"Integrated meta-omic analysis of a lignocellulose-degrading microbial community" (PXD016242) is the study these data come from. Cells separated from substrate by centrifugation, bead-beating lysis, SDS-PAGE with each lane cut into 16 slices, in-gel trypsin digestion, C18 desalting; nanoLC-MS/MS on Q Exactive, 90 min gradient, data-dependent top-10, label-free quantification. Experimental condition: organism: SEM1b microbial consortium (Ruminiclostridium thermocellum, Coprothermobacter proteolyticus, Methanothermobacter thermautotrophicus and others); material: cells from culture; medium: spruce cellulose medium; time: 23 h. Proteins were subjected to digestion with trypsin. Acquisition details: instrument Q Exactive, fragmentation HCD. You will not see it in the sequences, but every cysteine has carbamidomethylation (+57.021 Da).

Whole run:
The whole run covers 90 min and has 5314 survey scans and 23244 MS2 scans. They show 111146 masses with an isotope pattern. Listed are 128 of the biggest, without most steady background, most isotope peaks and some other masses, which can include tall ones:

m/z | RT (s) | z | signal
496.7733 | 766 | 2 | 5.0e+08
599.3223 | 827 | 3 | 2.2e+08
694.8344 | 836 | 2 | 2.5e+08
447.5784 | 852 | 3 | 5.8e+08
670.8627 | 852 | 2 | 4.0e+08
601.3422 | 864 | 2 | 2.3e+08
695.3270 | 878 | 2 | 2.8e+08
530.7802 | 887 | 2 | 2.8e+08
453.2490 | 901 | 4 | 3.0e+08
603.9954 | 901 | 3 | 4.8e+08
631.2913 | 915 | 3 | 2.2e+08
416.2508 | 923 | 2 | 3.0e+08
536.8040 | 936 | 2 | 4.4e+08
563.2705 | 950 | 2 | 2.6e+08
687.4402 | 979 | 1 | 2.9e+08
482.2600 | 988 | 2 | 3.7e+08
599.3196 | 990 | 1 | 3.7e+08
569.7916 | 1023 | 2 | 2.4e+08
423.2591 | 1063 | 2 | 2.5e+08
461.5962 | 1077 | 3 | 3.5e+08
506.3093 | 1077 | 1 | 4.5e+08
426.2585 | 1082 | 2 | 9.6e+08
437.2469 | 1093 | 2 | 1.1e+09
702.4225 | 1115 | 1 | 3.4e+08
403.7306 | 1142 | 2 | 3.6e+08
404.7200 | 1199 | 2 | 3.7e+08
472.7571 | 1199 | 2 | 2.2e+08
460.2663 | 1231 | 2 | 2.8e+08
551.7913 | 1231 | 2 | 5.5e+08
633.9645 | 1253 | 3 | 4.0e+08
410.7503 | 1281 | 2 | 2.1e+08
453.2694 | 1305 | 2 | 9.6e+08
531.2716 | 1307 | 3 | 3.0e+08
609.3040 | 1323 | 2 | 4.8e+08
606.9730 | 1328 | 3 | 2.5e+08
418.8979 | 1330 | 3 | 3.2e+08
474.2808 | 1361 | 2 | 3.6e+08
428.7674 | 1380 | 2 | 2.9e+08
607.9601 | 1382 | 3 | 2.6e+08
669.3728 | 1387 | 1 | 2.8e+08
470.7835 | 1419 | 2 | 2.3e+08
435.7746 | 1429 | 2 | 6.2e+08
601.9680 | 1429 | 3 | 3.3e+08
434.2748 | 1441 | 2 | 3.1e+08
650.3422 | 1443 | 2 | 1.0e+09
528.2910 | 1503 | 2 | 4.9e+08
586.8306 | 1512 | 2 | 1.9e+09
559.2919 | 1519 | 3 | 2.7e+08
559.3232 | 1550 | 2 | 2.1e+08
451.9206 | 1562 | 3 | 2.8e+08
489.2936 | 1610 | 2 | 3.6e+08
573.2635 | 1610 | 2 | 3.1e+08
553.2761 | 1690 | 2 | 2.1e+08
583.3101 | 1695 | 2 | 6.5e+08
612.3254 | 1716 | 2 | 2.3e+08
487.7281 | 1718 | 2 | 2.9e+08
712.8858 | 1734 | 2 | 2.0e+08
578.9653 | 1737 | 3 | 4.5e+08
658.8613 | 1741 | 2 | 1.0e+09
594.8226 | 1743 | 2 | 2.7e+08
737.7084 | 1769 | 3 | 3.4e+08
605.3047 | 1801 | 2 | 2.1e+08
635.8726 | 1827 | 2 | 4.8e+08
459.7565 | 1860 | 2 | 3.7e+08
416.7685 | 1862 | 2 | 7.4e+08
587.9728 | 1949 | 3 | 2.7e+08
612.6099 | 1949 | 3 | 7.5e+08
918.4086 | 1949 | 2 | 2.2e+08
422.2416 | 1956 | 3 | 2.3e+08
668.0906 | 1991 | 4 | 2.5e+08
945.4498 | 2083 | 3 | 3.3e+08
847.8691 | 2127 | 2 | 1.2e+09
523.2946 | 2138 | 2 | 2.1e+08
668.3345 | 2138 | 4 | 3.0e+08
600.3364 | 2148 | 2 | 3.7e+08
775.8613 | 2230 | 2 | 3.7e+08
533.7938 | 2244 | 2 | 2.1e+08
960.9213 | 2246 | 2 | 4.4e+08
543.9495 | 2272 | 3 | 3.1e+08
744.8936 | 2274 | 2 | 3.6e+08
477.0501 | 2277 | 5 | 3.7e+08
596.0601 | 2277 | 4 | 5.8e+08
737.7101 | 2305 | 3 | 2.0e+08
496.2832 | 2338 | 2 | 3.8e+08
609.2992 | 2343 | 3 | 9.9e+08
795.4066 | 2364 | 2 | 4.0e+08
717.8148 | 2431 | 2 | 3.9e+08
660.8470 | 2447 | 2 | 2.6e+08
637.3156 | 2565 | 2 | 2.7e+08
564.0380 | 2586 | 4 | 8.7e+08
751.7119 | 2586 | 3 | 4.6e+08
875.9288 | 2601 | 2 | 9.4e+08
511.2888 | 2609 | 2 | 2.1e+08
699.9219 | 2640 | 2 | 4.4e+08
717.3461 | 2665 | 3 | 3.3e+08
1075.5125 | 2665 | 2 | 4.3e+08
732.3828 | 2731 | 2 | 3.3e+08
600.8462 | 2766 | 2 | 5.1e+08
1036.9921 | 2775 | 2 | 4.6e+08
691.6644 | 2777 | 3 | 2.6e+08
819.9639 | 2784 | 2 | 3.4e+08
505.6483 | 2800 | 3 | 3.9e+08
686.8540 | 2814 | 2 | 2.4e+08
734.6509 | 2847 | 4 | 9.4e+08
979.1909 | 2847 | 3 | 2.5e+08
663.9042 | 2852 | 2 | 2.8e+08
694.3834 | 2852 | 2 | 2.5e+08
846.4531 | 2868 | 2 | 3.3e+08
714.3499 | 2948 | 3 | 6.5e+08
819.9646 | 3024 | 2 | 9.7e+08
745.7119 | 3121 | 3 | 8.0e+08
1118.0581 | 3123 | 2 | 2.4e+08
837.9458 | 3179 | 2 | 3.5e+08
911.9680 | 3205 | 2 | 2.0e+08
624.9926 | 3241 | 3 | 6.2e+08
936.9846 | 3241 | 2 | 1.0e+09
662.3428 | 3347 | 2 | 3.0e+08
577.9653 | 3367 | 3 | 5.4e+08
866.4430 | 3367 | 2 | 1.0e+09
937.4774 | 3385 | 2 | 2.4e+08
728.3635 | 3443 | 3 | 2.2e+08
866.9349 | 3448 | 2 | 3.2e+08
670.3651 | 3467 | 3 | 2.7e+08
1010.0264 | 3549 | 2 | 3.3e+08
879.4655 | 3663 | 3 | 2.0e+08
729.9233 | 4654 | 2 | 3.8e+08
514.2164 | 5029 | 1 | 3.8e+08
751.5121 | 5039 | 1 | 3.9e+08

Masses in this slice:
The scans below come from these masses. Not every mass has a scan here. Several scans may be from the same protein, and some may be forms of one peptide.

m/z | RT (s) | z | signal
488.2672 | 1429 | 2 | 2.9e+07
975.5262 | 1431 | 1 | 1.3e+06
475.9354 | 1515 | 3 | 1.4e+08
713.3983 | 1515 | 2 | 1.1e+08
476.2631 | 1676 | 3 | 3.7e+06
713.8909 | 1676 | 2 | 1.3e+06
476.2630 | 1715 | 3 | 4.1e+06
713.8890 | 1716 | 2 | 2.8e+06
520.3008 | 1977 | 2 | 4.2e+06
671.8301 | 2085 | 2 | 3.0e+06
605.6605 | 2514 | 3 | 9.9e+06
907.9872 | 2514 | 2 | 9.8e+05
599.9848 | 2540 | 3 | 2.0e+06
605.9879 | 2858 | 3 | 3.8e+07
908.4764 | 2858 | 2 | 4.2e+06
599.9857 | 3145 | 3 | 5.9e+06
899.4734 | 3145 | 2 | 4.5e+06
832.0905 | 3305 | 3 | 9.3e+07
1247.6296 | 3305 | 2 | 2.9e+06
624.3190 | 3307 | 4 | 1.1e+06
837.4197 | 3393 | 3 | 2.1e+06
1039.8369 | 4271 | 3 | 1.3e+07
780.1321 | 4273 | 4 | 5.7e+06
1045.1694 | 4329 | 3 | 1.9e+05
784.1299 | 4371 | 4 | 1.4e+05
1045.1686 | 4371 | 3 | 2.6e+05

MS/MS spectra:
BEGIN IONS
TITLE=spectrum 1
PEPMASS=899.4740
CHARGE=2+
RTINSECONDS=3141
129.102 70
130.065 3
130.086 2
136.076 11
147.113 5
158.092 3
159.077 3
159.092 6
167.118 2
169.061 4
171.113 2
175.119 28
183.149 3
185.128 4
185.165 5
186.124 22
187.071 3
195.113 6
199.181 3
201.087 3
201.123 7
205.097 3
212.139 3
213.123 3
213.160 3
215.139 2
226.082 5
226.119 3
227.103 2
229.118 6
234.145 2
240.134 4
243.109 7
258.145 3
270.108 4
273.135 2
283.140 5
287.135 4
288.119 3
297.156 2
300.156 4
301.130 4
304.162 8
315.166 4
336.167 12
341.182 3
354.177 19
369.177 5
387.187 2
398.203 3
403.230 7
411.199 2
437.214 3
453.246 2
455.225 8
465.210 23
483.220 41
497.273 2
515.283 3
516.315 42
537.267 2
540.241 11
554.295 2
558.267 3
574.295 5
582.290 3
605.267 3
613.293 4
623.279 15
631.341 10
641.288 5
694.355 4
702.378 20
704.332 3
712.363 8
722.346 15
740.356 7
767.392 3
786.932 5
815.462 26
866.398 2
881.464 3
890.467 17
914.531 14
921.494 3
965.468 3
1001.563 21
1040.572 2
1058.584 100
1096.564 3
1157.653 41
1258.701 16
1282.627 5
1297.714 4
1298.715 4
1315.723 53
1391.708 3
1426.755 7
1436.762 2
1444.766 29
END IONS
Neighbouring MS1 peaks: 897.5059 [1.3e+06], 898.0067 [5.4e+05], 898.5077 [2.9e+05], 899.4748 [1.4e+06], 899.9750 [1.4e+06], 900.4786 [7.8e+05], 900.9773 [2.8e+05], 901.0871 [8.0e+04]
Peak assignments: 175.119 is y1 +R; 304.162 is y2 +E; 403.230 is y3 +V; 516.315 is y4 +L; 631.341 is y5 +D; 702.378 is y6 +A; 815.462 is y7 +I; 914.531 is y8 +V; 1001.563 is y9 +S; 1058.584 is y10 +G; 1157.653 is y11 +V; 1258.701 is y12 +T; 1315.723 is y13 +G; 1444.766 is y14 +E; 786.932 is y15^2+ +K; 169.061 is b2 +AN[-17.0265]; 226.082 is b3 +G; 354.177 is b4 +K; 483.220 is b5 +E; 540.241 is b6 +G; 641.288 is b7 +T; 740.356 is b8 +V; 1096.564 is b12; 1282.627 is b14 +AD; 158.092 is y1-NH3; 287.135 is y2-NH3; 1040.572 is y10-H2O; 1297.714 is y13-H2O; 1426.755 is y14-H2O; 336.167 is b4-H2O; 465.210 is b5-H2O; 623.279 is b7-H2O; 722.346 is b8-H2O; 866.398 is b10-H2O; 965.468 is b11-H2O; 455.225 is a5; 613.293 is a7; 712.363 is a8; 890.467 is prec-H2O^2+; 159.077 is internal GT; 185.128 is internal IA; 185.165 is internal VI-CO; 186.124 is internal GK; 187.071 is internal EG; 201.123 is internal TV; 213.160 is internal VI; 229.118 is internal DL; 240.134 is internal KE-H2O; 258.145 is internal KE; 270.108 is internal EGT-H2O; 283.140 is internal N[-17.0265]GK; 288.119 is internal EGT; 297.156 is internal GKE-H2O; 300.156 is internal IAD; 315.166 is internal GKE; 387.187 is internal EGTV; 1298.715 is y13-H2O iso1
Plausible peptides: {"AN[-17.0265]GKEGTVGSVIADLVER": 0.75}

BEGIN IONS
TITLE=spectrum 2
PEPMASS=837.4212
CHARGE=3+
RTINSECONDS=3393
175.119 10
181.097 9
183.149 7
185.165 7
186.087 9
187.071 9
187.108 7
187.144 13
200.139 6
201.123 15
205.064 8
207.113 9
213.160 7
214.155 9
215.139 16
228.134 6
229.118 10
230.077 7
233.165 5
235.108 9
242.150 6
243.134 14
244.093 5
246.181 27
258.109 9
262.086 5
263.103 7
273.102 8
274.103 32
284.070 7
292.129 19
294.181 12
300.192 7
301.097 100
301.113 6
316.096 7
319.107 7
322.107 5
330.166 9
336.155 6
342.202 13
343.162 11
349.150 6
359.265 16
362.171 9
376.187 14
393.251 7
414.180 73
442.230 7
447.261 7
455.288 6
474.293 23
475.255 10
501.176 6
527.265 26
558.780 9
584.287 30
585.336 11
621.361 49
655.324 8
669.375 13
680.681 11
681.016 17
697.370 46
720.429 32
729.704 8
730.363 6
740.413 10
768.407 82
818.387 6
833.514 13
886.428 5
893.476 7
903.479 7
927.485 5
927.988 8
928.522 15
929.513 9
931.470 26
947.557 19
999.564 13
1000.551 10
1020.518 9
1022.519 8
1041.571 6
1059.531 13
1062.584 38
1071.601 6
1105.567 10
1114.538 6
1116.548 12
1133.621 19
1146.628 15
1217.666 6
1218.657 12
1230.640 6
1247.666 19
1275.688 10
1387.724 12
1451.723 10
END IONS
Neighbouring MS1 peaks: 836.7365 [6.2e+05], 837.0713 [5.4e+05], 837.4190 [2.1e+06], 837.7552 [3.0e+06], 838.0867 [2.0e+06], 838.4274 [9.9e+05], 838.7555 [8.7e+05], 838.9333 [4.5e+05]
Peak assignments: 246.181 is y2 +VK; 359.265 is y3 +L; 474.293 is y4 +D; 621.361 is y5 +F; 720.429 is y6 +V; 833.514 is y7 +L; 947.557 is y8 +N; 1062.584 is y9 +D; 1133.621 is y10 +A; 1247.666 is y11 +N; 1451.723 is y13 +GM[+15.9949]; 301.097 is b2 +M[+31.9898]H; 414.180 is b3 +L; 527.265 is b4 +L; 584.287 is b5 +G; 697.370 is b6 +L; 768.407 is b7 +A; 931.470 is b8 +Y; 1059.531 is b9 +Q; 1116.548 is b10 +G; 558.780 is b10^2+; 1230.640 is y11-NH3; 1387.724 is y13-CH4SO; 273.102 is a2; 669.375 is a6; 740.413 is a7; 903.479 is a8; 185.165 is internal LV-CO; 186.087 is internal QG; 187.071 is internal AD; 200.139 is internal NL-CO; 201.123 is internal DL-CO; 205.064 is internal GM[+15.9949]; 207.113 is internal AY-CO; 213.160 is internal LV; 228.134 is internal NL; 229.118 is internal DL; 230.077 is internal DN; 235.108 is internal AY; 242.150 is internal GLA; 262.086 is internal M[+15.9949]N; 263.103 is internal FD; 292.129 is internal YQ; 301.113 is internal NAD; 319.107 is internal GM[+15.9949]N; 343.162 is internal DNL; 349.150 is internal YQG; 362.171 is internal VFD; 376.187 is internal FDL; 442.230 is internal DNLV; 475.255 is internal LVFD
Plausible peptides: {"M[+31.9898]HLLGLAYQGM[+15.9949]NADNLVFDLVK": 0.85}

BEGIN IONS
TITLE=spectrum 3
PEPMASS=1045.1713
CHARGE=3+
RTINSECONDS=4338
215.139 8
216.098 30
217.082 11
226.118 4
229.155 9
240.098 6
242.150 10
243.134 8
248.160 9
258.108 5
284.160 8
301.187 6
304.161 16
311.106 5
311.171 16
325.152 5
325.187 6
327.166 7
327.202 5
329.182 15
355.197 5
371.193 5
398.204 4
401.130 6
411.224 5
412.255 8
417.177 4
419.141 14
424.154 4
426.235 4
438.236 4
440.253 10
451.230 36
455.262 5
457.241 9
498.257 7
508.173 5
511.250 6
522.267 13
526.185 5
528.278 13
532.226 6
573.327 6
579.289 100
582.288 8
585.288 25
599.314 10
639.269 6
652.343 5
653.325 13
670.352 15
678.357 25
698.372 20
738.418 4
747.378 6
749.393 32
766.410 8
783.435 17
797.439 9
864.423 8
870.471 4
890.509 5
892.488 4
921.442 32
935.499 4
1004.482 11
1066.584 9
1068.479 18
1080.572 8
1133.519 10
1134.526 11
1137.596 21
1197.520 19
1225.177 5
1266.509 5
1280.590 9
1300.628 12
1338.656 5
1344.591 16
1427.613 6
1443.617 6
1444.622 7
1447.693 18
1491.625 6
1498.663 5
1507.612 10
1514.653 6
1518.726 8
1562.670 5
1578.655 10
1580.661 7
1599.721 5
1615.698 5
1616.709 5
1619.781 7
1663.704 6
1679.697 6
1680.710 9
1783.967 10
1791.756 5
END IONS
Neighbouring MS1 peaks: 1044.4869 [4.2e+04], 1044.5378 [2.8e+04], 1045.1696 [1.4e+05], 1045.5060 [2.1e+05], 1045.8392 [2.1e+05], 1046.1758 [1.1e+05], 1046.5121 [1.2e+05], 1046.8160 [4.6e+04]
Peak assignments: 304.161 is y2 +ER; 451.230 is y3 +F; 226.118 is y3^2+; 522.267 is y4 +A; 579.289 is y5 +G; 678.357 is y6 +V; 749.393 is y7 +A; 864.423 is y8 +D; 921.442 is y9 +G; 1068.479 is y10 +M[+15.9949]; 1197.520 is y11 +E; 1344.591 is y12 +F; 1507.612 is y13 +M[+31.9898]; 1578.655 is y14 +A; 1679.697 is y15 +T; 216.098 is b2 +NT; 329.182 is b3 +L; 457.241 is b4 +Q; 528.278 is b5 +A; 599.314 is b6 +A; 670.352 is b7 +A; 783.435 is b8 +L; 870.471 is b9 +S; 1004.482 is y10-CH4SO; 1133.519 is y11-CH4SO; 1280.590 is y12-CH4SO; 1443.617 is y13-CH4SO; 1514.653 is y14-CH4SO; 1615.698 is y15-CH4SO; 311.171 is b3-H2O; 511.250 is b5-NH3; 582.288 is b6-NH3; 652.343 is b7-H2O; 653.325 is b7-NH3; 766.410 is b8-NH3; 1066.584 is b11-H2O; 301.187 is a3; 215.139 is internal TL; 240.098 is internal EQ-H2O; 242.150 is internal LQ; 243.134 is internal LE; 258.108 is internal EQ; 311.106 is internal M[+31.9898]F; 327.202 is internal AAAL; 371.193 is internal LEQ; 424.154 is internal FEM[+15.9949]; 1134.526 is y11-CH4SO iso1; 1444.622 is y13-CH4SO iso1; 1616.709 is y15-CH4SO iso1; 1680.710 is y15 iso1
Plausible peptides: {"NTLQAAALSTILEQTAM[+31.9898]FEM[+15.9949]GDAVGAFER": 0.90}

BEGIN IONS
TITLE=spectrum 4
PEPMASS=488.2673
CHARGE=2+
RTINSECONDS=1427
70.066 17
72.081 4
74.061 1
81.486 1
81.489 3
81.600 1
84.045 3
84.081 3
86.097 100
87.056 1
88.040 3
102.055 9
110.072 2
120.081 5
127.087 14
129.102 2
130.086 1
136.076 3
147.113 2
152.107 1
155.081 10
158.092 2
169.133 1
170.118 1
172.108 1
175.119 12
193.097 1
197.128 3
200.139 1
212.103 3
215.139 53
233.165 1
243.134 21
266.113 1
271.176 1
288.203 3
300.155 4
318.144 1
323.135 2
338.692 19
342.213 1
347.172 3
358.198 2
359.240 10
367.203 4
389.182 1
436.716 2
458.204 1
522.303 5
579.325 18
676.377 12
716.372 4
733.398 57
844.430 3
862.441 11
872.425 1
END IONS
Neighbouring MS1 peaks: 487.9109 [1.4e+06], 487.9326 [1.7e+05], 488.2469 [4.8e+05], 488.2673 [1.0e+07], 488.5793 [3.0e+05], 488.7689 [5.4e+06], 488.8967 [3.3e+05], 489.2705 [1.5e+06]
Peak assignments: 175.119 is y1 +R; 288.203 is y2 +L; 359.240 is y3 +A; 522.303 is y4 +Y; 579.325 is y5 +G; 676.377 is y6 +P; 338.692 is y6^2+; 733.398 is y7 +G; 367.203 is y7^2+; 862.441 is y8 +E; 243.134 is b2 +LE; 300.155 is b3 +G; 158.092 is y1-NH3; 271.176 is y2-NH3; 342.213 is y3-NH3; 716.372 is y7-NH3; 844.430 is y8-H2O; 215.139 is a2; 127.087 is internal GP-CO; 155.081 is internal GP; 212.103 is internal GPG; 318.144 is internal PGY; 389.182 is internal PGYA; 70.066 is imm(P); 84.045 is imm(E-H2O); 86.097 is imm(L/I); 102.055 is imm(E); 136.076 is imm(Y)
Plausible peptides: {"LEGPGYALR": 0.99}

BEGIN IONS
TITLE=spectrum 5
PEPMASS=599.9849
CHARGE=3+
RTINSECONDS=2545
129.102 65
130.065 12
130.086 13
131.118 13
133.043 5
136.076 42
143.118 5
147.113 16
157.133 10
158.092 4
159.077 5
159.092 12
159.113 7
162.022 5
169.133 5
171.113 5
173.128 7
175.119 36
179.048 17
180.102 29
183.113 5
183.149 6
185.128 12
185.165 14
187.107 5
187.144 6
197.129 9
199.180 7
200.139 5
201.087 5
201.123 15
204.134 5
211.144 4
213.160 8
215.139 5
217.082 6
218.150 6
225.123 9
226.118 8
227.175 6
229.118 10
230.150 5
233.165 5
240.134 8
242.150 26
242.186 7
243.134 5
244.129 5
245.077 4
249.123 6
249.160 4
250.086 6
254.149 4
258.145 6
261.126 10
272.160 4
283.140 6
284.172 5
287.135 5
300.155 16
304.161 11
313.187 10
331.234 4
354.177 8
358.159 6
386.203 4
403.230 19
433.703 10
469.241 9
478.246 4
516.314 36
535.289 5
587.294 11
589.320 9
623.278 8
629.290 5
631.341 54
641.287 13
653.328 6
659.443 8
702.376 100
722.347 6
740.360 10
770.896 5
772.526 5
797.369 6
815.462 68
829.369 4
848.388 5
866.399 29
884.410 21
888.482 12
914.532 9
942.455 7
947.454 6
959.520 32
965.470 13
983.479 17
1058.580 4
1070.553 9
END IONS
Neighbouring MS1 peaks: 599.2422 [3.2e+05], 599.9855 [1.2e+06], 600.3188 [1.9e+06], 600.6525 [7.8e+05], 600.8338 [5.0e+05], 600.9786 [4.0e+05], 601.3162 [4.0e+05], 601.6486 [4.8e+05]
Peak assignments: 175.119 is y1 +R; 304.161 is y2 +E; 403.230 is y3 +V; 516.314 is y4 +L; 631.341 is y5 +D; 702.376 is y6 +A; 815.462 is y7 +I; 914.532 is y8 +V; 1058.580 is y10 +GS; 354.177 is b4; 641.287 is b7 +EGT; 740.360 is b8 +V; 884.410 is b10 +GS; 983.479 is b11 +V; 158.092 is y1-NH3; 287.135 is y2-NH3; 386.203 is y3-NH3; 623.278 is b7-H2O; 722.347 is b8-H2O; 866.399 is b10-H2O; 433.703 is b10-H2O^2+; 965.470 is b11-H2O; 157.133 is internal IA-CO; 159.077 is internal GT; 159.113 is internal SV-CO; 173.128 is internal TV-CO; 183.113 is internal TV-H2O; 185.128 is internal IA; 185.165 is internal VI-CO; 187.107 is internal SV; 201.123 is internal TV; 213.160 is internal VI; 226.118 is internal VGS-H2O; 229.118 is internal DL; 230.150 is internal KE-CO; 240.134 is internal KE-H2O; 244.129 is internal VGS; 258.145 is internal KE; 283.140 is internal N[-17.0265]GK; 300.155 is internal IAD
Plausible peptides: {"AN[-17.0265]GKEGTVGSVIADLVER": 0.70}

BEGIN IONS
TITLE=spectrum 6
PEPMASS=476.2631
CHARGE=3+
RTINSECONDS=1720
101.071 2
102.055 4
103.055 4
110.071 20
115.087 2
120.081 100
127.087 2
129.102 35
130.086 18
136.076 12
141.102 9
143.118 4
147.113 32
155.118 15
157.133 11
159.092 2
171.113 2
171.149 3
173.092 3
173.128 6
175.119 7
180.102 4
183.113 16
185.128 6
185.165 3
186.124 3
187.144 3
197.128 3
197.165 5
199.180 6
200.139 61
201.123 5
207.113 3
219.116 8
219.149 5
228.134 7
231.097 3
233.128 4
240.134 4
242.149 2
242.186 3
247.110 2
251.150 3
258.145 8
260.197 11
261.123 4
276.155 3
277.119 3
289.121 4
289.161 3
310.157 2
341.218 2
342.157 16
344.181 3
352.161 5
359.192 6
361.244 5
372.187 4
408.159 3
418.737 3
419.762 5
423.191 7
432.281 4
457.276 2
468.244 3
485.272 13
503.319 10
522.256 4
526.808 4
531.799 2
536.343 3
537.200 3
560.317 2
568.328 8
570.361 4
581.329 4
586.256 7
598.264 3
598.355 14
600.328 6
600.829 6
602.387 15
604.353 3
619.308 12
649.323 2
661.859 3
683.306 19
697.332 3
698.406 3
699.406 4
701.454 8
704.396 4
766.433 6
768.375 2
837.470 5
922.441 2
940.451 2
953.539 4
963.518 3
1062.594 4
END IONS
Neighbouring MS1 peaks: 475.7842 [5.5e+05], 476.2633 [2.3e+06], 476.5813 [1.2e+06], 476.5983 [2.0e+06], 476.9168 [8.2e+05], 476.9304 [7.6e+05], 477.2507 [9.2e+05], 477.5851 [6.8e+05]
Peak assignments: 147.113 is y1 +K; 260.197 is y2 +L; 361.244 is y3 +T; 432.281 is y4 +A; 503.319 is y5 +A; 602.387 is y6 +V; 701.454 is y7 +V; 419.762 is y8^2+ +H; 953.539 is y9 +N[+0.9840]; 526.808 is y10^2+ +V; 600.328 is y11^2+ +M[+15.9949]; 228.134 is b2 +NI; 129.102 is y1-H2O; 130.086 is y1-NH3; 242.186 is y2-H2O; 568.328 is y11-CH4SO^2+; 200.139 is a2; 242.149 is internal VAA; 341.218 is internal VVAA; 352.161 is internal VN[+0.9840]H; 110.071 is imm(H); 600.829 is y11^2+ iso1
Plausible peptides: {"NIM[+15.9949]VN[+0.9840]HVVAATLK": 0.99}

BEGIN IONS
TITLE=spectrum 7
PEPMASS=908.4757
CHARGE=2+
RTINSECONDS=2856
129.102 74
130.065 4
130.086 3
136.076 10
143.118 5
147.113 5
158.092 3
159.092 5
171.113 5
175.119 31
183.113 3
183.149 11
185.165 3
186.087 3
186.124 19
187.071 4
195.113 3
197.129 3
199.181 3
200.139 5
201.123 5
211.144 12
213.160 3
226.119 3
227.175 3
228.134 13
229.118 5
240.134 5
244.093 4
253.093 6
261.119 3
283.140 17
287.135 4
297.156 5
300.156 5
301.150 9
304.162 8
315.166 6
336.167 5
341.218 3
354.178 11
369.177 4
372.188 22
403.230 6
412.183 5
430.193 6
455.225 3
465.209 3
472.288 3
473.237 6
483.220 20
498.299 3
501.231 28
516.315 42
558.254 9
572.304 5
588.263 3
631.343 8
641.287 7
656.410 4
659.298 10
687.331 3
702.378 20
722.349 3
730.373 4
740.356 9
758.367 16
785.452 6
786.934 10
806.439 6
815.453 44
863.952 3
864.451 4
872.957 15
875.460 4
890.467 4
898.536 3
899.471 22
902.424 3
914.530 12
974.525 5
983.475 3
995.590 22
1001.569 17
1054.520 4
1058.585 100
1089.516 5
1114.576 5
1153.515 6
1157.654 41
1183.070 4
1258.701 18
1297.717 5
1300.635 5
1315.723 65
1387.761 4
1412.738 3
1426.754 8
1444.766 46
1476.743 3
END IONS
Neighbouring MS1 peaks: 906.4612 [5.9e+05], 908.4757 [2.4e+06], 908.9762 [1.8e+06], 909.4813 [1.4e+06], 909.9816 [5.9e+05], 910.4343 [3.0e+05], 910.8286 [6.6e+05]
Peak assignments: 175.119 is y1 +R; 304.162 is y2 +E; 403.230 is y3 +V; 516.315 is y4 +L; 631.343 is y5 +D; 702.378 is y6 +A; 914.530 is y8 +VI; 1001.569 is y9 +S; 1058.585 is y10 +G; 1157.654 is y11 +V; 1258.701 is y12 +T; 1315.723 is y13 +G; 1444.766 is y14 +E; 786.934 is y15^2+ +K; 872.957 is y17^2+ +N[+0.9840]G; 187.071 is b2 +AN[+0.9840]; 244.093 is b3 +G; 372.188 is b4 +K; 501.231 is b5 +E; 558.254 is b6 +G; 659.298 is b7 +T; 758.367 is b8 +V; 902.424 is b10 +GS; 1114.576 is b12 +VI; 1300.635 is b14 +AD; 158.092 is y1-NH3; 287.135 is y2-NH3; 498.299 is y4-H2O; 1297.717 is y13-H2O; 1426.754 is y14-H2O; 806.439 is y16-H2O^2+; 863.952 is y17-H2O^2+; 864.451 is y17-NH3^2+; 354.178 is b4-H2O; 483.220 is b5-H2O; 641.287 is b7-H2O; 740.356 is b8-H2O; 983.475 is b11-H2O; 473.237 is a5; 730.373 is a8; 899.471 is prec-H2O^2+; 183.113 is internal TV-H2O; 185.165 is internal VI-CO; 186.124 is internal GK; 201.123 is internal TV; 213.160 is internal VI; 229.118 is internal DL; 297.156 is internal GKE-H2O; 300.156 is internal IAD; 301.150 is internal N[+0.9840]GK; 315.166 is internal GKE; 430.193 is internal N[+0.9840]GKE
Plausible peptides: {"AN[+0.9840]GKEGTVGSVIADLVER": 0.98}

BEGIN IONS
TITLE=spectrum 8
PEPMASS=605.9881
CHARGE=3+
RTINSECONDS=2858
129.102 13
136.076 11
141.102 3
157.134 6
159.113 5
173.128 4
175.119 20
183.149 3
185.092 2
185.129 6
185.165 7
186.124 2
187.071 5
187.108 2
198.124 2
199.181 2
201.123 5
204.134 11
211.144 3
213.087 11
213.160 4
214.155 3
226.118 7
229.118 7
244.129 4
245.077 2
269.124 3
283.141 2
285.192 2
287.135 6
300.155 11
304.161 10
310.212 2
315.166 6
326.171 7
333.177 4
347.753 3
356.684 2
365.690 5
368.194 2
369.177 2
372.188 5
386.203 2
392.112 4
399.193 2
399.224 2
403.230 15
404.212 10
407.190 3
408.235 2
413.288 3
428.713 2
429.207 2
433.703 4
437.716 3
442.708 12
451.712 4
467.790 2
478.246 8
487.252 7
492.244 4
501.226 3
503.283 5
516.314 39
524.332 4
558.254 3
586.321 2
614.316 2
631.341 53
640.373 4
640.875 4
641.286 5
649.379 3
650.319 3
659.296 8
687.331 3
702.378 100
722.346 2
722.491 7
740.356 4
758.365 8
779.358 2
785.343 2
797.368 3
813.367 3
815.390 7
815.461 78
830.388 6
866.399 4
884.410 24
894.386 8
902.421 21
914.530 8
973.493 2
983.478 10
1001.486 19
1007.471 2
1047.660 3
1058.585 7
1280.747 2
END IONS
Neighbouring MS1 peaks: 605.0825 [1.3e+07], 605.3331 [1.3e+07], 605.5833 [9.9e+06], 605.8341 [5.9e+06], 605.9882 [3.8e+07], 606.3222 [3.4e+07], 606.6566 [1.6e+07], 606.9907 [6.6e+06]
The same neutral mass as scan 7, at another charge and at about the same time. Recurring here: scan 7's y1, y2, y3, y4, y5, y6, y8 and y10.
Peak assignments: 175.119 is y1 +R; 304.161 is y2 +E; 403.230 is y3 +V; 516.314 is y4 +L; 631.341 is y5 +D; 702.378 is y6 +A; 815.461 is y7 +I; 408.235 is y7^2+; 914.530 is y8 +V; 1058.585 is y10 +GS; 187.071 is b2 +AN[+0.9840]; 372.188 is b4 +GK; 501.226 is b5 +E; 558.254 is b6 +G; 659.296 is b7 +T; 758.365 is b8 +V; 815.390 is b9 +G; 902.421 is b10 +S; 451.712 is b10^2+; 1001.486 is b11 +V; 287.135 is y2-NH3; 386.203 is y3-NH3; 614.316 is y5-NH3; 641.286 is b7-H2O; 740.356 is b8-H2O; 399.193 is b9-H2O^2+; 884.410 is b10-H2O; 442.708 is b10-H2O^2+; 983.478 is b11-H2O; 492.244 is b11-H2O^2+; 973.493 is a11; 157.134 is internal IA-CO; 159.113 is internal SV-CO; 173.128 is internal TV-CO; 185.129 is internal IA; 185.165 is internal VI-CO; 186.124 is internal GK; 187.108 is internal SV; 201.123 is internal TV; 213.160 is internal VI; 226.118 is internal VGS-H2O; 229.118 is internal DL; 244.129 is internal VGS; 300.155 is internal IAD; 315.166 is internal GKE; 399.224 is internal VIAD
Plausible peptides: {"AN[+0.9840]GKEGTVGSVIADLVER": 0.98}

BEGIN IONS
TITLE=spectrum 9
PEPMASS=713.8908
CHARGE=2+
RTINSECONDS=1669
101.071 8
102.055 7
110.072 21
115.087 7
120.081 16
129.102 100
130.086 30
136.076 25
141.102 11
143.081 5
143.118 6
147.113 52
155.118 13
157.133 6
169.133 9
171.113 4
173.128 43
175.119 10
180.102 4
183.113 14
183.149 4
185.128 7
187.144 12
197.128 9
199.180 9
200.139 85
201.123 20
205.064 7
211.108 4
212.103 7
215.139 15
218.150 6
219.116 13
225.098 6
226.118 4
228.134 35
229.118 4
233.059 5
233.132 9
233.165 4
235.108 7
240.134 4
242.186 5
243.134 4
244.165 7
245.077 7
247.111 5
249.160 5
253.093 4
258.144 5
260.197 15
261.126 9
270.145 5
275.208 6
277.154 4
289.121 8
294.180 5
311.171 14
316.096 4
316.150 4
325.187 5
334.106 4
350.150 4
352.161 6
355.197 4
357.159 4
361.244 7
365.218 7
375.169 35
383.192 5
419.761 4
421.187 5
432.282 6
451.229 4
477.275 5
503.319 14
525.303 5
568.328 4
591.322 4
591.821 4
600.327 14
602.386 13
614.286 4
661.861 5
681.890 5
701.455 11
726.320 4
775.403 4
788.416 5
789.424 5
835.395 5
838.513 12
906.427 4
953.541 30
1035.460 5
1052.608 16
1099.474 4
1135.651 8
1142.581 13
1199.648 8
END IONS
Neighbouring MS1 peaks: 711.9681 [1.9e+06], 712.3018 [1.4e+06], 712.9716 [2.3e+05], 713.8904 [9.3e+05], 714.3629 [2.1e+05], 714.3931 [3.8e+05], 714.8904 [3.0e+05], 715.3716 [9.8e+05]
Same neutral mass as scan 6, in a different charge state. The peaks in common include scan 6's y3, y4, y5, y6, y7, y8^2+, y9 and y11^2+.
Peak assignments: 147.113 is y1 +K; 260.197 is y2 +L; 361.244 is y3 +T; 432.282 is y4 +A; 503.319 is y5 +A; 602.386 is y6 +V; 701.455 is y7 +V; 838.513 is y8 +H; 419.761 is y8^2+; 953.541 is y9 +N[+0.9840]; 477.275 is y9^2+; 1052.608 is y10 +V; 1199.648 is y11 +M[+15.9949]; 600.327 is y11^2+; 228.134 is b2 +NI; 375.169 is b3 +M[+15.9949]; 726.320 is b6 +VN[+0.9840]H; 129.102 is y1-H2O; 130.086 is y1-NH3; 242.186 is y2-H2O; 1135.651 is y11-CH4SO; 568.328 is y11-CH4SO^2+; 591.322 is y11-H2O^2+; 211.108 is b2-NH3; 311.171 is b3-CH4SO; 357.159 is b3-H2O; 200.139 is a2; 681.890 is prec-CH4SO^2+; 352.161 is internal VN[+0.9840]H; 451.229 is internal VN[+0.9840]HV; 110.072 is imm(H); 591.821 is y11-H2O^2+ iso1
Plausible peptides: {"NIM[+15.9949]VN[+0.9840]HVVAATLK": 0.99}

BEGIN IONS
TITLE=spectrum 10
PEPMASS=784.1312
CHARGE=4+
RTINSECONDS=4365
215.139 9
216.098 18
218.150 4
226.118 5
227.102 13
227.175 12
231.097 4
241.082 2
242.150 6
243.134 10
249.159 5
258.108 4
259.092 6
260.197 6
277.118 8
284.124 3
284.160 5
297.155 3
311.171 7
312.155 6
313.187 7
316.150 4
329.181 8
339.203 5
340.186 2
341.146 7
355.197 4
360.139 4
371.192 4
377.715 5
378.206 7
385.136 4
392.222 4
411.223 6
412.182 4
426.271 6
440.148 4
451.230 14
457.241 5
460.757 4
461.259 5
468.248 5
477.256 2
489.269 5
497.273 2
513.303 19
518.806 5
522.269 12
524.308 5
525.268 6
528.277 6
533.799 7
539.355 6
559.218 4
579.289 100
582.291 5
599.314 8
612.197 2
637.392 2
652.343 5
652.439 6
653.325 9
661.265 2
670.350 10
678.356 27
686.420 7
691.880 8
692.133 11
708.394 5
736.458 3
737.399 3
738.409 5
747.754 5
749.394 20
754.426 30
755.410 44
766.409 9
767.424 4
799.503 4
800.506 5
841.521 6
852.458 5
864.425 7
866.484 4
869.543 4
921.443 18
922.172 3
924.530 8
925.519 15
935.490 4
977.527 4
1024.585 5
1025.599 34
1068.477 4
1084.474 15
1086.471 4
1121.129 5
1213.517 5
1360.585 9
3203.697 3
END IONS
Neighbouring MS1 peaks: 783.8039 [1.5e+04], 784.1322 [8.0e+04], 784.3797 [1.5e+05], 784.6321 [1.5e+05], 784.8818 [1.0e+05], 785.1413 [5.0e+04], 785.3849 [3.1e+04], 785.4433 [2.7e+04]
Same neutral mass as scan 3, in a different charge state and at about the same time. A modification may sit on another residue here, which would move the fragments between the two sites. Shared peaks include that scan's y3, y3^2+, y4, y5, y6, y7, y8 and y9.
Peak assignments: 451.230 is y3 +FER; 226.118 is y3^2+; 522.269 is y4 +A; 579.289 is y5 +G; 678.356 is y6 +V; 749.394 is y7 +A; 864.425 is y8 +D; 921.443 is y9 +G; 1084.474 is y10 +M[+31.9898]; 1213.517 is y11 +E; 1360.585 is y12 +F; 216.098 is b2 +NT; 329.181 is b3 +L; 457.241 is b4 +Q; 528.277 is b5 +A; 599.314 is b6 +A; 670.350 is b7 +A; 311.171 is b3-H2O; 312.155 is b3-NH3; 582.291 is b6-NH3; 652.343 is b7-H2O; 653.325 is b7-NH3; 766.409 is b8-NH3; 852.458 is b9-H2O; 313.187 is internal LQA; 371.192 is internal LEQ; 440.148 is internal FEM[+31.9898]
Plausible peptides: {"NTLQAAALSTILEQTAM[+15.9949]FEM[+31.9898]GDAVGAFER": 0.90}

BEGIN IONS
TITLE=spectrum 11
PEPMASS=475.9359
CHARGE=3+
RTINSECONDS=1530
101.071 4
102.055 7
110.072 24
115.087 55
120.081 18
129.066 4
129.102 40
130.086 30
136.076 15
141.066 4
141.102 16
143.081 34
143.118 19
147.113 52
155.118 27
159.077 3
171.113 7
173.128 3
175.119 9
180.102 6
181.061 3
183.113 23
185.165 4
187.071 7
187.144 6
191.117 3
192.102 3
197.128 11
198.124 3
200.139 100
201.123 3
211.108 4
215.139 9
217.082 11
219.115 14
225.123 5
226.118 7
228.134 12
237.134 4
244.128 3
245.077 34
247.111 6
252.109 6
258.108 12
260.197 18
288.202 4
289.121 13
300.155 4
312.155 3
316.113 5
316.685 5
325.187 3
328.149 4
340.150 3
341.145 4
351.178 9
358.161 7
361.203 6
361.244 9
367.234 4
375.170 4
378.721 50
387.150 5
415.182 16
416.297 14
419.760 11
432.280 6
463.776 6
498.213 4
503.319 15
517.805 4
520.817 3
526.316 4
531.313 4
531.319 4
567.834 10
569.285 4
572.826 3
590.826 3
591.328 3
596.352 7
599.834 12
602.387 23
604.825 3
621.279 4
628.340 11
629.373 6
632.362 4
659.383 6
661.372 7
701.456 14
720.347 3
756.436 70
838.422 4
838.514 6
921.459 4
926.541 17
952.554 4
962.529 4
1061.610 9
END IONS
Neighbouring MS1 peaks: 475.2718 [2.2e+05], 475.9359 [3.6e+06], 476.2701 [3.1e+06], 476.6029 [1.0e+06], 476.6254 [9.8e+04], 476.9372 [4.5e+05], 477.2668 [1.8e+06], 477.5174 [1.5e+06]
Relative to scan 9, this peptide measures about 0.98 Da lighter. Recurring here: that scan's y2, y3, y4, y5, y6, y7, y8 and y8^2+. Moved by the same mass, divided by the ion's charge: that scan's y9 to 952.554, y11^2+ to 599.834.
Peak assignments: 147.113 is y1 +K; 260.197 is y2 +L; 361.244 is y3 +T; 432.280 is y4 +A; 503.319 is y5 +A; 602.387 is y6 +V; 701.456 is y7 +V; 838.514 is y8 +H; 419.760 is y8^2+; 952.554 is y9 +N; 526.316 is y10^2+ +V; 599.834 is y11^2+ +M[+15.9949]; 228.134 is b2 +NI; 375.170 is b3 +M[+15.9949]; 129.102 is y1-H2O; 130.086 is y1-NH3; 517.805 is y10-NH3^2+; 567.834 is y11-CH4SO^2+; 590.826 is y11-H2O^2+; 211.108 is b2-NH3; 200.139 is a2; 226.118 is internal AAT-H2O; 244.128 is internal AAT; 351.178 is internal VNH; 498.213 is internal M[+15.9949]VNH; 110.072 is imm(H); 591.328 is y11-H2O^2+ iso1
Plausible peptides: {"NIM[+15.9949]VNHVVAATLK": 0.99}

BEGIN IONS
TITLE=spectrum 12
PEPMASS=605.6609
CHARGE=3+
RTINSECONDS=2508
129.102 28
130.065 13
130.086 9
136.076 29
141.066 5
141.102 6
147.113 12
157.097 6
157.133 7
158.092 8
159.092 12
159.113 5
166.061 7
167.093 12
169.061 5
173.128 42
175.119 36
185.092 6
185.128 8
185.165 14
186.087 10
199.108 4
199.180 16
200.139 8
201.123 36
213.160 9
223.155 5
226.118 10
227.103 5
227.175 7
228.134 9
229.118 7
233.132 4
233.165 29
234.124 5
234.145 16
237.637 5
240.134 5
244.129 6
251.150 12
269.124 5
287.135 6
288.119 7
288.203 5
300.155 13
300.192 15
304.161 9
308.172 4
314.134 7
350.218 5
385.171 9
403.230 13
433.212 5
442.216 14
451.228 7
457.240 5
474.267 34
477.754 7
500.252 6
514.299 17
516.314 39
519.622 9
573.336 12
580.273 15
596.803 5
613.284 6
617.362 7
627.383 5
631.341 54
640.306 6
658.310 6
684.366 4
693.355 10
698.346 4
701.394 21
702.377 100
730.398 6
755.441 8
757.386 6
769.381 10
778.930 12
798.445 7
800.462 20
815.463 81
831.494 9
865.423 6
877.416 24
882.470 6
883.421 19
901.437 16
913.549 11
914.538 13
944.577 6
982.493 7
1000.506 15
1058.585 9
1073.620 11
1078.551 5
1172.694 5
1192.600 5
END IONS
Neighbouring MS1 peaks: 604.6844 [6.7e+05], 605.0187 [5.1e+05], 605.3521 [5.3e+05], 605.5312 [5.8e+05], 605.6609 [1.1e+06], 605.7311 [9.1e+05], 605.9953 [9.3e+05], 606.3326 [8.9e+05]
Compared with scan 7, this peptide measures about 0.98 Da lighter. Shared peaks include that scan's y1, y2, y3, y4, y5, y6, y8 and y10. Shifted by that mass: scan 7's b7 to 658.310, b8 to 757.386, b10 to 901.437.
Peak assignments: 175.119 is y1 +R; 304.161 is y2 +E; 403.230 is y3 +V; 516.314 is y4 +L; 631.341 is y5 +D; 702.377 is y6 +A; 815.463 is y7 +I; 914.538 is y8 +V; 1058.585 is y10 +GS; 186.087 is b2 +AN; 658.310 is b7; 757.386 is b8 +V; 901.437 is b10 +GS; 1000.506 is b11 +V; 287.135 is y2-NH3; 684.366 is y6-H2O; 169.061 is b2-NH3; 640.306 is b7-H2O; 883.421 is b10-H2O; 442.216 is b10-H2O^2+; 982.493 is b11-H2O; 158.092 is a2; 226.118 is internal VGS-H2O; 244.129 is internal VGS; 288.119 is internal EGT; 300.155 is internal IAD; 300.192 is internal SVI
Plausible peptides: {"ANGKEGTVGSVIADLVER": 0.99}

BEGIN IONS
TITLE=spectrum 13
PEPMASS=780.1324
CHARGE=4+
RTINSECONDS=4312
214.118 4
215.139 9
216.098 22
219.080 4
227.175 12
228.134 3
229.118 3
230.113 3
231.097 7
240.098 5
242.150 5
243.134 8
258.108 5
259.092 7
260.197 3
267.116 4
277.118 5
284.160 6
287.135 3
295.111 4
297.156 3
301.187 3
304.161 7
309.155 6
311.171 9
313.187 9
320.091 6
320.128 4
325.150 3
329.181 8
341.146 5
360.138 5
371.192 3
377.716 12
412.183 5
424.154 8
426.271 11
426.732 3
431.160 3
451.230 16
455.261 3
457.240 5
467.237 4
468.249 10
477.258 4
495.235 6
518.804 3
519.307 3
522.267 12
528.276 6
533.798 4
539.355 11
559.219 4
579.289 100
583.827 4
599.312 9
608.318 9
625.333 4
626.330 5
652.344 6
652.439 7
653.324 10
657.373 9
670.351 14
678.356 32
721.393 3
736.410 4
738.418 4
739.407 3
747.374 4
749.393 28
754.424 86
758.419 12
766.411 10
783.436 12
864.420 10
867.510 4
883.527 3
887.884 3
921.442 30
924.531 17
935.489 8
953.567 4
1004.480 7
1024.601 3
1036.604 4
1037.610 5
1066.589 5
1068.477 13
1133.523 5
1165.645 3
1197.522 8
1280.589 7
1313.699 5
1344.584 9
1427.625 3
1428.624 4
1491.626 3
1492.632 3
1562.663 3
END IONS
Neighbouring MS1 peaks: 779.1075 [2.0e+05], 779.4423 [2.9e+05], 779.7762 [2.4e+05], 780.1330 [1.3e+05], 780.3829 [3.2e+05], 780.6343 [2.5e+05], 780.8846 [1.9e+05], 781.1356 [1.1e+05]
Relative to scan 3, the neutral mass is about 15.99 Da lighter. Recurring here: scan 3's y5, y6, y7, y8, y9, y10, y11 and y12. Moved by the same mass: that scan's y13 to 1491.626, y14 to 1562.663.
Peak assignments: 304.161 is y2 +ER; 451.230 is y3 +F; 522.267 is y4 +A; 579.289 is y5 +G; 678.356 is y6 +V; 749.393 is y7 +A; 864.420 is y8 +D; 921.442 is y9 +G; 1068.477 is y10 +M[+15.9949]; 1197.522 is y11 +E; 1344.584 is y12 +F; 1491.626 is y13 +M[+15.9949]; 1562.663 is y14 +A; 216.098 is b2 +NT; 329.181 is b3 +L; 457.240 is b4 +Q; 528.276 is b5 +A; 599.312 is b6 +A; 670.351 is b7 +A; 783.436 is b8 +L; 287.135 is y2-NH3; 1004.480 is y10-CH4SO; 1133.523 is y11-CH4SO; 1280.589 is y12-CH4SO; 1427.625 is y13-CH4SO; 311.171 is b3-H2O; 652.344 is b7-H2O; 653.324 is b7-NH3; 766.411 is b8-NH3; 1066.589 is b11-H2O; 301.187 is a3; 214.118 is internal AAA; 215.139 is internal TL; 219.080 is internal AM[+15.9949]; 228.134 is internal AVG; 230.113 is internal QT; 240.098 is internal EQ-H2O; 242.150 is internal LQ; 243.134 is internal LE; 258.108 is internal EQ; 267.116 is internal M[+15.9949]F-CO; 277.118 is internal FE; 295.111 is internal M[+15.9949]F; 313.187 is internal LQA; 320.091 is internal M[+15.9949]GD; 320.128 is internal TAM[+15.9949]; 371.192 is internal LEQ; 424.154 is internal M[+15.9949]FE; 1428.624 is y13-CH4SO iso1; 1492.632 is y13 iso1
Plausible peptides: {"NTLQAAALSTILEQTAM[+15.9949]FEM[+15.9949]GDAVGAFER": 0.99}
Apparently also in the isolation window: ILAQIITEATEEVGIPPNWIK (3+, m/z 779.10): 227.175 is b2; 260.197 is y2; 426.271 is b4; 539.355 is b5; 652.439 is b6; 657.373 is y5; 754.424 is y6; 867.510 is y7; 924.531 is y8; 953.567 is b9

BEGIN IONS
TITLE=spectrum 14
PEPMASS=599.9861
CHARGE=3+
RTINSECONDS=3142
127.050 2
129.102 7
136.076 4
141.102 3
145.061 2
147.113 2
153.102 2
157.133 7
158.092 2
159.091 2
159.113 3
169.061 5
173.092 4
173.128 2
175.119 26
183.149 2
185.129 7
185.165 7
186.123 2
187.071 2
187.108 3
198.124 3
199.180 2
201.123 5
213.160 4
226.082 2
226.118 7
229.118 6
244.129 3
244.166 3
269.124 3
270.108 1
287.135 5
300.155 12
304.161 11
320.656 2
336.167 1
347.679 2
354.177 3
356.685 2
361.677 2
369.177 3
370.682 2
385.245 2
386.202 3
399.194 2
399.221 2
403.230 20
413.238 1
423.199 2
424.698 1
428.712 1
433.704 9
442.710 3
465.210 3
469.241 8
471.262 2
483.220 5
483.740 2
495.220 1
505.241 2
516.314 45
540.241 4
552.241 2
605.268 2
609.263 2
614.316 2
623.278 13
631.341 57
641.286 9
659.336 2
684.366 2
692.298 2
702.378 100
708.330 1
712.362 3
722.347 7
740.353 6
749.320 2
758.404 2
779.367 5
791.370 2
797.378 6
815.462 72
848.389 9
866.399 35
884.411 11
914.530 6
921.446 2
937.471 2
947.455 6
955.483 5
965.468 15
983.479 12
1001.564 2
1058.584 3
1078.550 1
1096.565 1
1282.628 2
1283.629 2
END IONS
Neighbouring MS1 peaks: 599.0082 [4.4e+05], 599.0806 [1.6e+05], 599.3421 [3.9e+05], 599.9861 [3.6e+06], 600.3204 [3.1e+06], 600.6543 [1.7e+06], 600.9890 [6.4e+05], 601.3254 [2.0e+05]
Compared with scan 12, this peptide measures about 17.02 Da lighter. The peaks in common include scan 12's y2, y3, y4, y5, y6, y7, y8 and y10. Shifted by that mass: that scan's b2 to 169.061, b7 to 641.286, b8 to 740.353, b10 to 884.411, b11 to 983.479.
Peak assignments: 175.119 is y1 +R; 304.161 is y2 +E; 403.230 is y3 +V; 516.314 is y4 +L; 631.341 is y5 +D; 702.378 is y6 +A; 815.462 is y7 +I; 914.530 is y8 +V; 1001.564 is y9 +S; 1058.584 is y10 +G; 169.061 is b2 +AN[-17.0265]; 226.082 is b3 +G; 354.177 is b4 +K; 483.220 is b5 +E; 540.241 is b6 +G; 641.286 is b7 +T; 740.353 is b8 +V; 370.682 is b8^2+; 797.378 is b9 +G; 399.194 is b9^2+; 884.411 is b10 +S; 442.710 is b10^2+; 983.479 is b11 +V; 1096.565 is b12 +I; 1282.628 is b14 +AD; 158.092 is y1-NH3; 287.135 is y2-NH3; 386.202 is y3-NH3; 614.316 is y5-NH3; 684.366 is y6-H2O; 336.167 is b4-H2O; 465.210 is b5-H2O; 623.278 is b7-H2O; 722.347 is b8-H2O; 361.677 is b8-H2O^2+; 779.367 is b9-H2O; 866.399 is b10-H2O; 433.704 is b10-H2O^2+; 965.468 is b11-H2O; 1078.550 is b12-H2O; 712.362 is a8; 955.483 is a11; 127.050 is internal GS-H2O; 145.061 is internal GS; 157.133 is internal IA-CO; 159.113 is internal SV-CO; 173.128 is internal TV-CO; 185.129 is internal IA; 185.165 is internal VI-CO; 186.123 is internal GK; 187.071 is internal EG; 187.108 is internal SV; 201.123 is internal TV; 213.160 is internal VI; 226.118 is internal VGS-H2O; 229.118 is internal DL; 244.129 is internal VGS; 300.155 is internal IAD; 399.221 is internal VIAD; 413.238 is internal IADL; 1283.629 is b14 iso1
Plausible peptides: {"AN[-17.0265]GKEGTVGSVIADLVER": 0.75}

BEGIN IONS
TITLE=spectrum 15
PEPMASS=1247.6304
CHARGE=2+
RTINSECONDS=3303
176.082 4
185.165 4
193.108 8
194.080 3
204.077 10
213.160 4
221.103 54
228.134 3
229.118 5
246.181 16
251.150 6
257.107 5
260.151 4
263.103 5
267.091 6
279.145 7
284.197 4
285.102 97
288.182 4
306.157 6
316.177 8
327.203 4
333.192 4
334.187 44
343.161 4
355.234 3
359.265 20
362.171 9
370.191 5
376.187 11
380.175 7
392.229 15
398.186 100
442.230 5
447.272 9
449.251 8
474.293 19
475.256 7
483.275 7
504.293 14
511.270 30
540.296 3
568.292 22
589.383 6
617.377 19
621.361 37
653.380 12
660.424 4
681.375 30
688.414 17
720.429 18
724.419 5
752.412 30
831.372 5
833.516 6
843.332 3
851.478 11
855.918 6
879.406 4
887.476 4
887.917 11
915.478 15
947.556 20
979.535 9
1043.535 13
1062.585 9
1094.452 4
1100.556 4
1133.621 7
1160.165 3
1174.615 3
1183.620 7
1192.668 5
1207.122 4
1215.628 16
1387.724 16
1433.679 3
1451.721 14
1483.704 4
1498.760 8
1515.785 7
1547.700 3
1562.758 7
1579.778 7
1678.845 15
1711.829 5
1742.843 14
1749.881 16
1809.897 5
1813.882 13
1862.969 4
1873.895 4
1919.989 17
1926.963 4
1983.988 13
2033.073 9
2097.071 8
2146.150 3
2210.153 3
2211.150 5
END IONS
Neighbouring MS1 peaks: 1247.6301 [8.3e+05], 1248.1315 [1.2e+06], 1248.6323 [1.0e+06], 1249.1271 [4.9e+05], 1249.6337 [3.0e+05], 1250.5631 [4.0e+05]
Relative to scan 2, this peptide measures about 16.00 Da lighter. Recurring here: that scan's y4, y5, y6, y7, y8, y9, y10 and y13. Moved by the same mass: that scan's b2 to 285.102, b3 to 398.186, b4 to 511.270, b5 to 568.292, b6 to 681.375.
Peak assignments: 246.181 is y2 +VK; 359.265 is y3 +L; 474.293 is y4 +D; 621.361 is y5 +F; 720.429 is y6 +V; 833.516 is y7 +L; 947.556 is y8 +N; 1062.585 is y9 +D; 1133.621 is y10 +A; 1451.721 is y13 +GM[+15.9949]N; 1579.778 is y14 +Q; 1742.843 is y15 +Y; 1813.882 is y16 +A; 1926.963 is y17 +L; 1983.988 is y18 +G; 2097.071 is y19 +L; 2210.153 is y20 +L; 285.102 is b2 +M[+15.9949]H; 398.186 is b3 +L; 511.270 is b4 +L; 568.292 is b5 +G; 681.375 is b6 +L; 752.412 is b7 +A; 915.478 is b8 +Y; 1043.535 is b9 +Q; 1100.556 is b10 +G; 1547.700 is b14; 831.372 is b15^2+ +N; 887.917 is b16^2+ +L; 1873.895 is b17 +V; 1387.724 is y13-CH4SO; 1515.785 is y14-CH4SO; 1562.758 is y14-NH3; 1678.845 is y15-CH4SO; 1749.881 is y16-CH4SO; 1862.969 is y17-CH4SO; 1919.989 is y18-CH4SO; 2033.073 is y19-CH4SO; 2146.150 is y20-CH4SO; 221.103 is b2-CH4SO; 267.091 is b2-H2O; 334.187 is b3-CH4SO; 380.175 is b3-H2O; 447.272 is b4-CH4SO; 504.293 is b5-CH4SO; 617.377 is b6-CH4SO; 688.414 is b7-CH4SO; 851.478 is b8-CH4SO; 979.535 is b9-CH4SO; 1483.704 is b14-CH4SO; 879.406 is b16-NH3^2+; 1809.897 is b17-CH4SO; 257.107 is a2; 370.191 is a3; 483.275 is a4; 540.296 is a5; 653.380 is a6; 724.419 is a7; 887.476 is a8; 1215.628 is prec-CH4SO^2+; 185.165 is internal LV-CO; 213.160 is internal LV; 228.134 is internal NL; 229.118 is internal DL; 251.150 is internal HL; 263.103 is internal FD; 284.197 is internal LLG; 327.203 is internal NLV; 343.161 is internal DNL; 355.234 is internal LGLA; 362.171 is internal VFD; 376.187 is internal FDL; 442.230 is internal DNLV; 475.256 is internal LVFD; 2211.150 is y20 iso1
Plausible peptides: {"M[+15.9949]HLLGLAYQGM[+15.9949]NADNLVFDLVK": 0.99}

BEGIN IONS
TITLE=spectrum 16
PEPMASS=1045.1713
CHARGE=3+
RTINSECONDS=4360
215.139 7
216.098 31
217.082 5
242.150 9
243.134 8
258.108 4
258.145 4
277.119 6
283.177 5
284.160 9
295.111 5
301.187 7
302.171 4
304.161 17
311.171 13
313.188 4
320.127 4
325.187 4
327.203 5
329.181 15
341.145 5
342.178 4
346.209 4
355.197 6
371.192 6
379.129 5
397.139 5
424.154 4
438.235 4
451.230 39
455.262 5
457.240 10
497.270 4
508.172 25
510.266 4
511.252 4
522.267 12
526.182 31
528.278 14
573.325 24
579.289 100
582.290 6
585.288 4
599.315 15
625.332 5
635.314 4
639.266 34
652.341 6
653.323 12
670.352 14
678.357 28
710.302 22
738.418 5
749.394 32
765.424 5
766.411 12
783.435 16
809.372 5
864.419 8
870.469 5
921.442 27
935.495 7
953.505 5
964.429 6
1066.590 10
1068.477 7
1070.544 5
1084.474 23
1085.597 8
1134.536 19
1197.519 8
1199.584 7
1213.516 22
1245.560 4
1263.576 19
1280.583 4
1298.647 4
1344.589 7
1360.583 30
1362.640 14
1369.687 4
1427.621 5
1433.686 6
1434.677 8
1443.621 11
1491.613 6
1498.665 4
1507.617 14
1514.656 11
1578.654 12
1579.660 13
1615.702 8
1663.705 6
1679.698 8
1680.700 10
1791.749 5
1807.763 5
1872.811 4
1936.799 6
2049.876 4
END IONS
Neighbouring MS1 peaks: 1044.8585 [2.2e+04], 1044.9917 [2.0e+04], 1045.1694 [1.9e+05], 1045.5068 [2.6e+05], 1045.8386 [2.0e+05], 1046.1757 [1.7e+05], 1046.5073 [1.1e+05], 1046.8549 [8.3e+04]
Same precursor as scan 3 and at about the same time. A modification may sit on another residue here, which would move the fragments between the two sites. Recurring here: that scan's y5, y6, y7, y8, y9, y13, y14 and y15.
Peak assignments: 304.161 is y2 +ER; 451.230 is y3 +F; 522.267 is y4 +A; 579.289 is y5 +G; 678.357 is y6 +V; 749.394 is y7 +A; 864.419 is y8 +D; 921.442 is y9 +G; 1084.474 is y10 +M[+31.9898]; 1213.516 is y11 +E; 1360.583 is y12 +F; 1507.617 is y13 +M[+15.9949]; 1578.654 is y14 +A; 1679.698 is y15 +T; 1807.763 is y16 +Q; 1936.799 is y17 +E; 2049.876 is y18 +L; 216.098 is b2 +NT; 329.181 is b3 +L; 457.240 is b4 +Q; 528.278 is b5 +A; 599.315 is b6 +A; 670.352 is b7 +A; 783.435 is b8 +L; 870.469 is b9 +S; 1443.621 is y13-CH4SO; 1514.656 is y14-CH4SO; 1615.702 is y15-CH4SO; 1872.811 is y17-CH4SO; 311.171 is b3-H2O; 510.266 is b5-H2O; 511.252 is b5-NH3; 582.290 is b6-NH3; 652.341 is b7-H2O; 653.323 is b7-NH3; 765.424 is b8-H2O; 766.411 is b8-NH3; 953.505 is b10-H2O; 1066.590 is b11-H2O; 301.187 is a3; 215.139 is internal TL; 242.150 is internal LQ; 243.134 is internal LE; 258.108 is internal EQ; 277.119 is internal FE; 284.160 is internal LST-H2O; 295.111 is internal M[+15.9949]F; 302.171 is internal LST; 313.188 is internal LQA; 320.127 is internal TAM[+15.9949]; 327.203 is internal AAAL; 342.178 is internal QAAA; 371.192 is internal LEQ; 424.154 is internal M[+15.9949]FE; 1579.660 is y14 iso1; 1680.700 is y15 iso1
Plausible peptides: {"NTLQAAALSTILEQTAM[+15.9949]FEM[+31.9898]GDAVGAFER": 0.90}

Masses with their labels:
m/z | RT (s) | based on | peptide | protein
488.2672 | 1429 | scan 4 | LEGPGYALR | mcrB
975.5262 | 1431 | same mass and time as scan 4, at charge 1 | LEGPGYALR | mcrB
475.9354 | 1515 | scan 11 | NIM[+15.9949]VNHVVAATLK | mcrB
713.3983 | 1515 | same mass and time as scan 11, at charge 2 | NIM[+15.9949]VNHVVAATLK | mcrB
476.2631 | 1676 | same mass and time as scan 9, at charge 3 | NIM[+15.9949]VN[+0.9840]HVVAATLK | mcrB
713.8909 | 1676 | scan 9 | NIM[+15.9949]VN[+0.9840]HVVAATLK | mcrB
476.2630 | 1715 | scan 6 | NIM[+15.9949]VN[+0.9840]HVVAATLK | mcrB
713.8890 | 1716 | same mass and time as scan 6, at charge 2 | NIM[+15.9949]VN[+0.9840]HVVAATLK | mcrB
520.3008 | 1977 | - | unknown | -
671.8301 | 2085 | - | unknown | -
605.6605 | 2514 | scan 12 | ANGKEGTVGSVIADLVER | mcrB
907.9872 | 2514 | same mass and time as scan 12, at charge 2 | ANGKEGTVGSVIADLVER | mcrB
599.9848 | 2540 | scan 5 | AN[-17.0265]GKEGTVGSVIADLVER (uncertain) | mcrB, if the peptide is right
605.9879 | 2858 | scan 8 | AN[+0.9840]GKEGTVGSVIADLVER | mcrB
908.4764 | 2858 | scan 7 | AN[+0.9840]GKEGTVGSVIADLVER | mcrB
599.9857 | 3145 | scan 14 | AN[-17.0265]GKEGTVGSVIADLVER (uncertain) | mcrB, if the peptide is right
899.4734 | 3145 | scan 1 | AN[-17.0265]GKEGTVGSVIADLVER (uncertain) | mcrB, if the peptide is right
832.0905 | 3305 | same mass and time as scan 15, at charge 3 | M[+15.9949]HLLGLAYQGM[+15.9949]NADNLVFDLVK | mcrB
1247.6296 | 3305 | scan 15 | M[+15.9949]HLLGLAYQGM[+15.9949]NADNLVFDLVK | mcrB
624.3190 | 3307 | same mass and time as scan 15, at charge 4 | M[+15.9949]HLLGLAYQGM[+15.9949]NADNLVFDLVK | mcrB
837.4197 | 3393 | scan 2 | M[+31.9898]HLLGLAYQGM[+15.9949]NADNLVFDLVK | mcrB
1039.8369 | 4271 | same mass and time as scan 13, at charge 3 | NTLQAAALSTILEQTAM[+15.9949]FEM[+15.9949]GDAVGAFER | mcrB
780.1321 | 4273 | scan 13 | NTLQAAALSTILEQTAM[+15.9949]FEM[+15.9949]GDAVGAFER | mcrB
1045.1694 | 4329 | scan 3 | NTLQAAALSTILEQTAM[+31.9898]FEM[+15.9949]GDAVGAFER | mcrB
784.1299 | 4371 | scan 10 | NTLQAAALSTILEQTAM[+15.9949]FEM[+31.9898]GDAVGAFER | mcrB
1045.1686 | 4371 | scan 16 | NTLQAAALSTILEQTAM[+15.9949]FEM[+31.9898]GDAVGAFER | mcrB

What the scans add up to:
- Scans 2, 3, 4, 6, 7, 8, 9, 10, 11, 12, 13, 15 and 16: 5 peptides of Methyl-coenzyme M reductase I subunit beta (mcrB, O27236, Methanothermobacter thermautotrophicus). These scans cover residues 185-275 of its 443 residues. Scans 1, 5 and 14 may belong here too.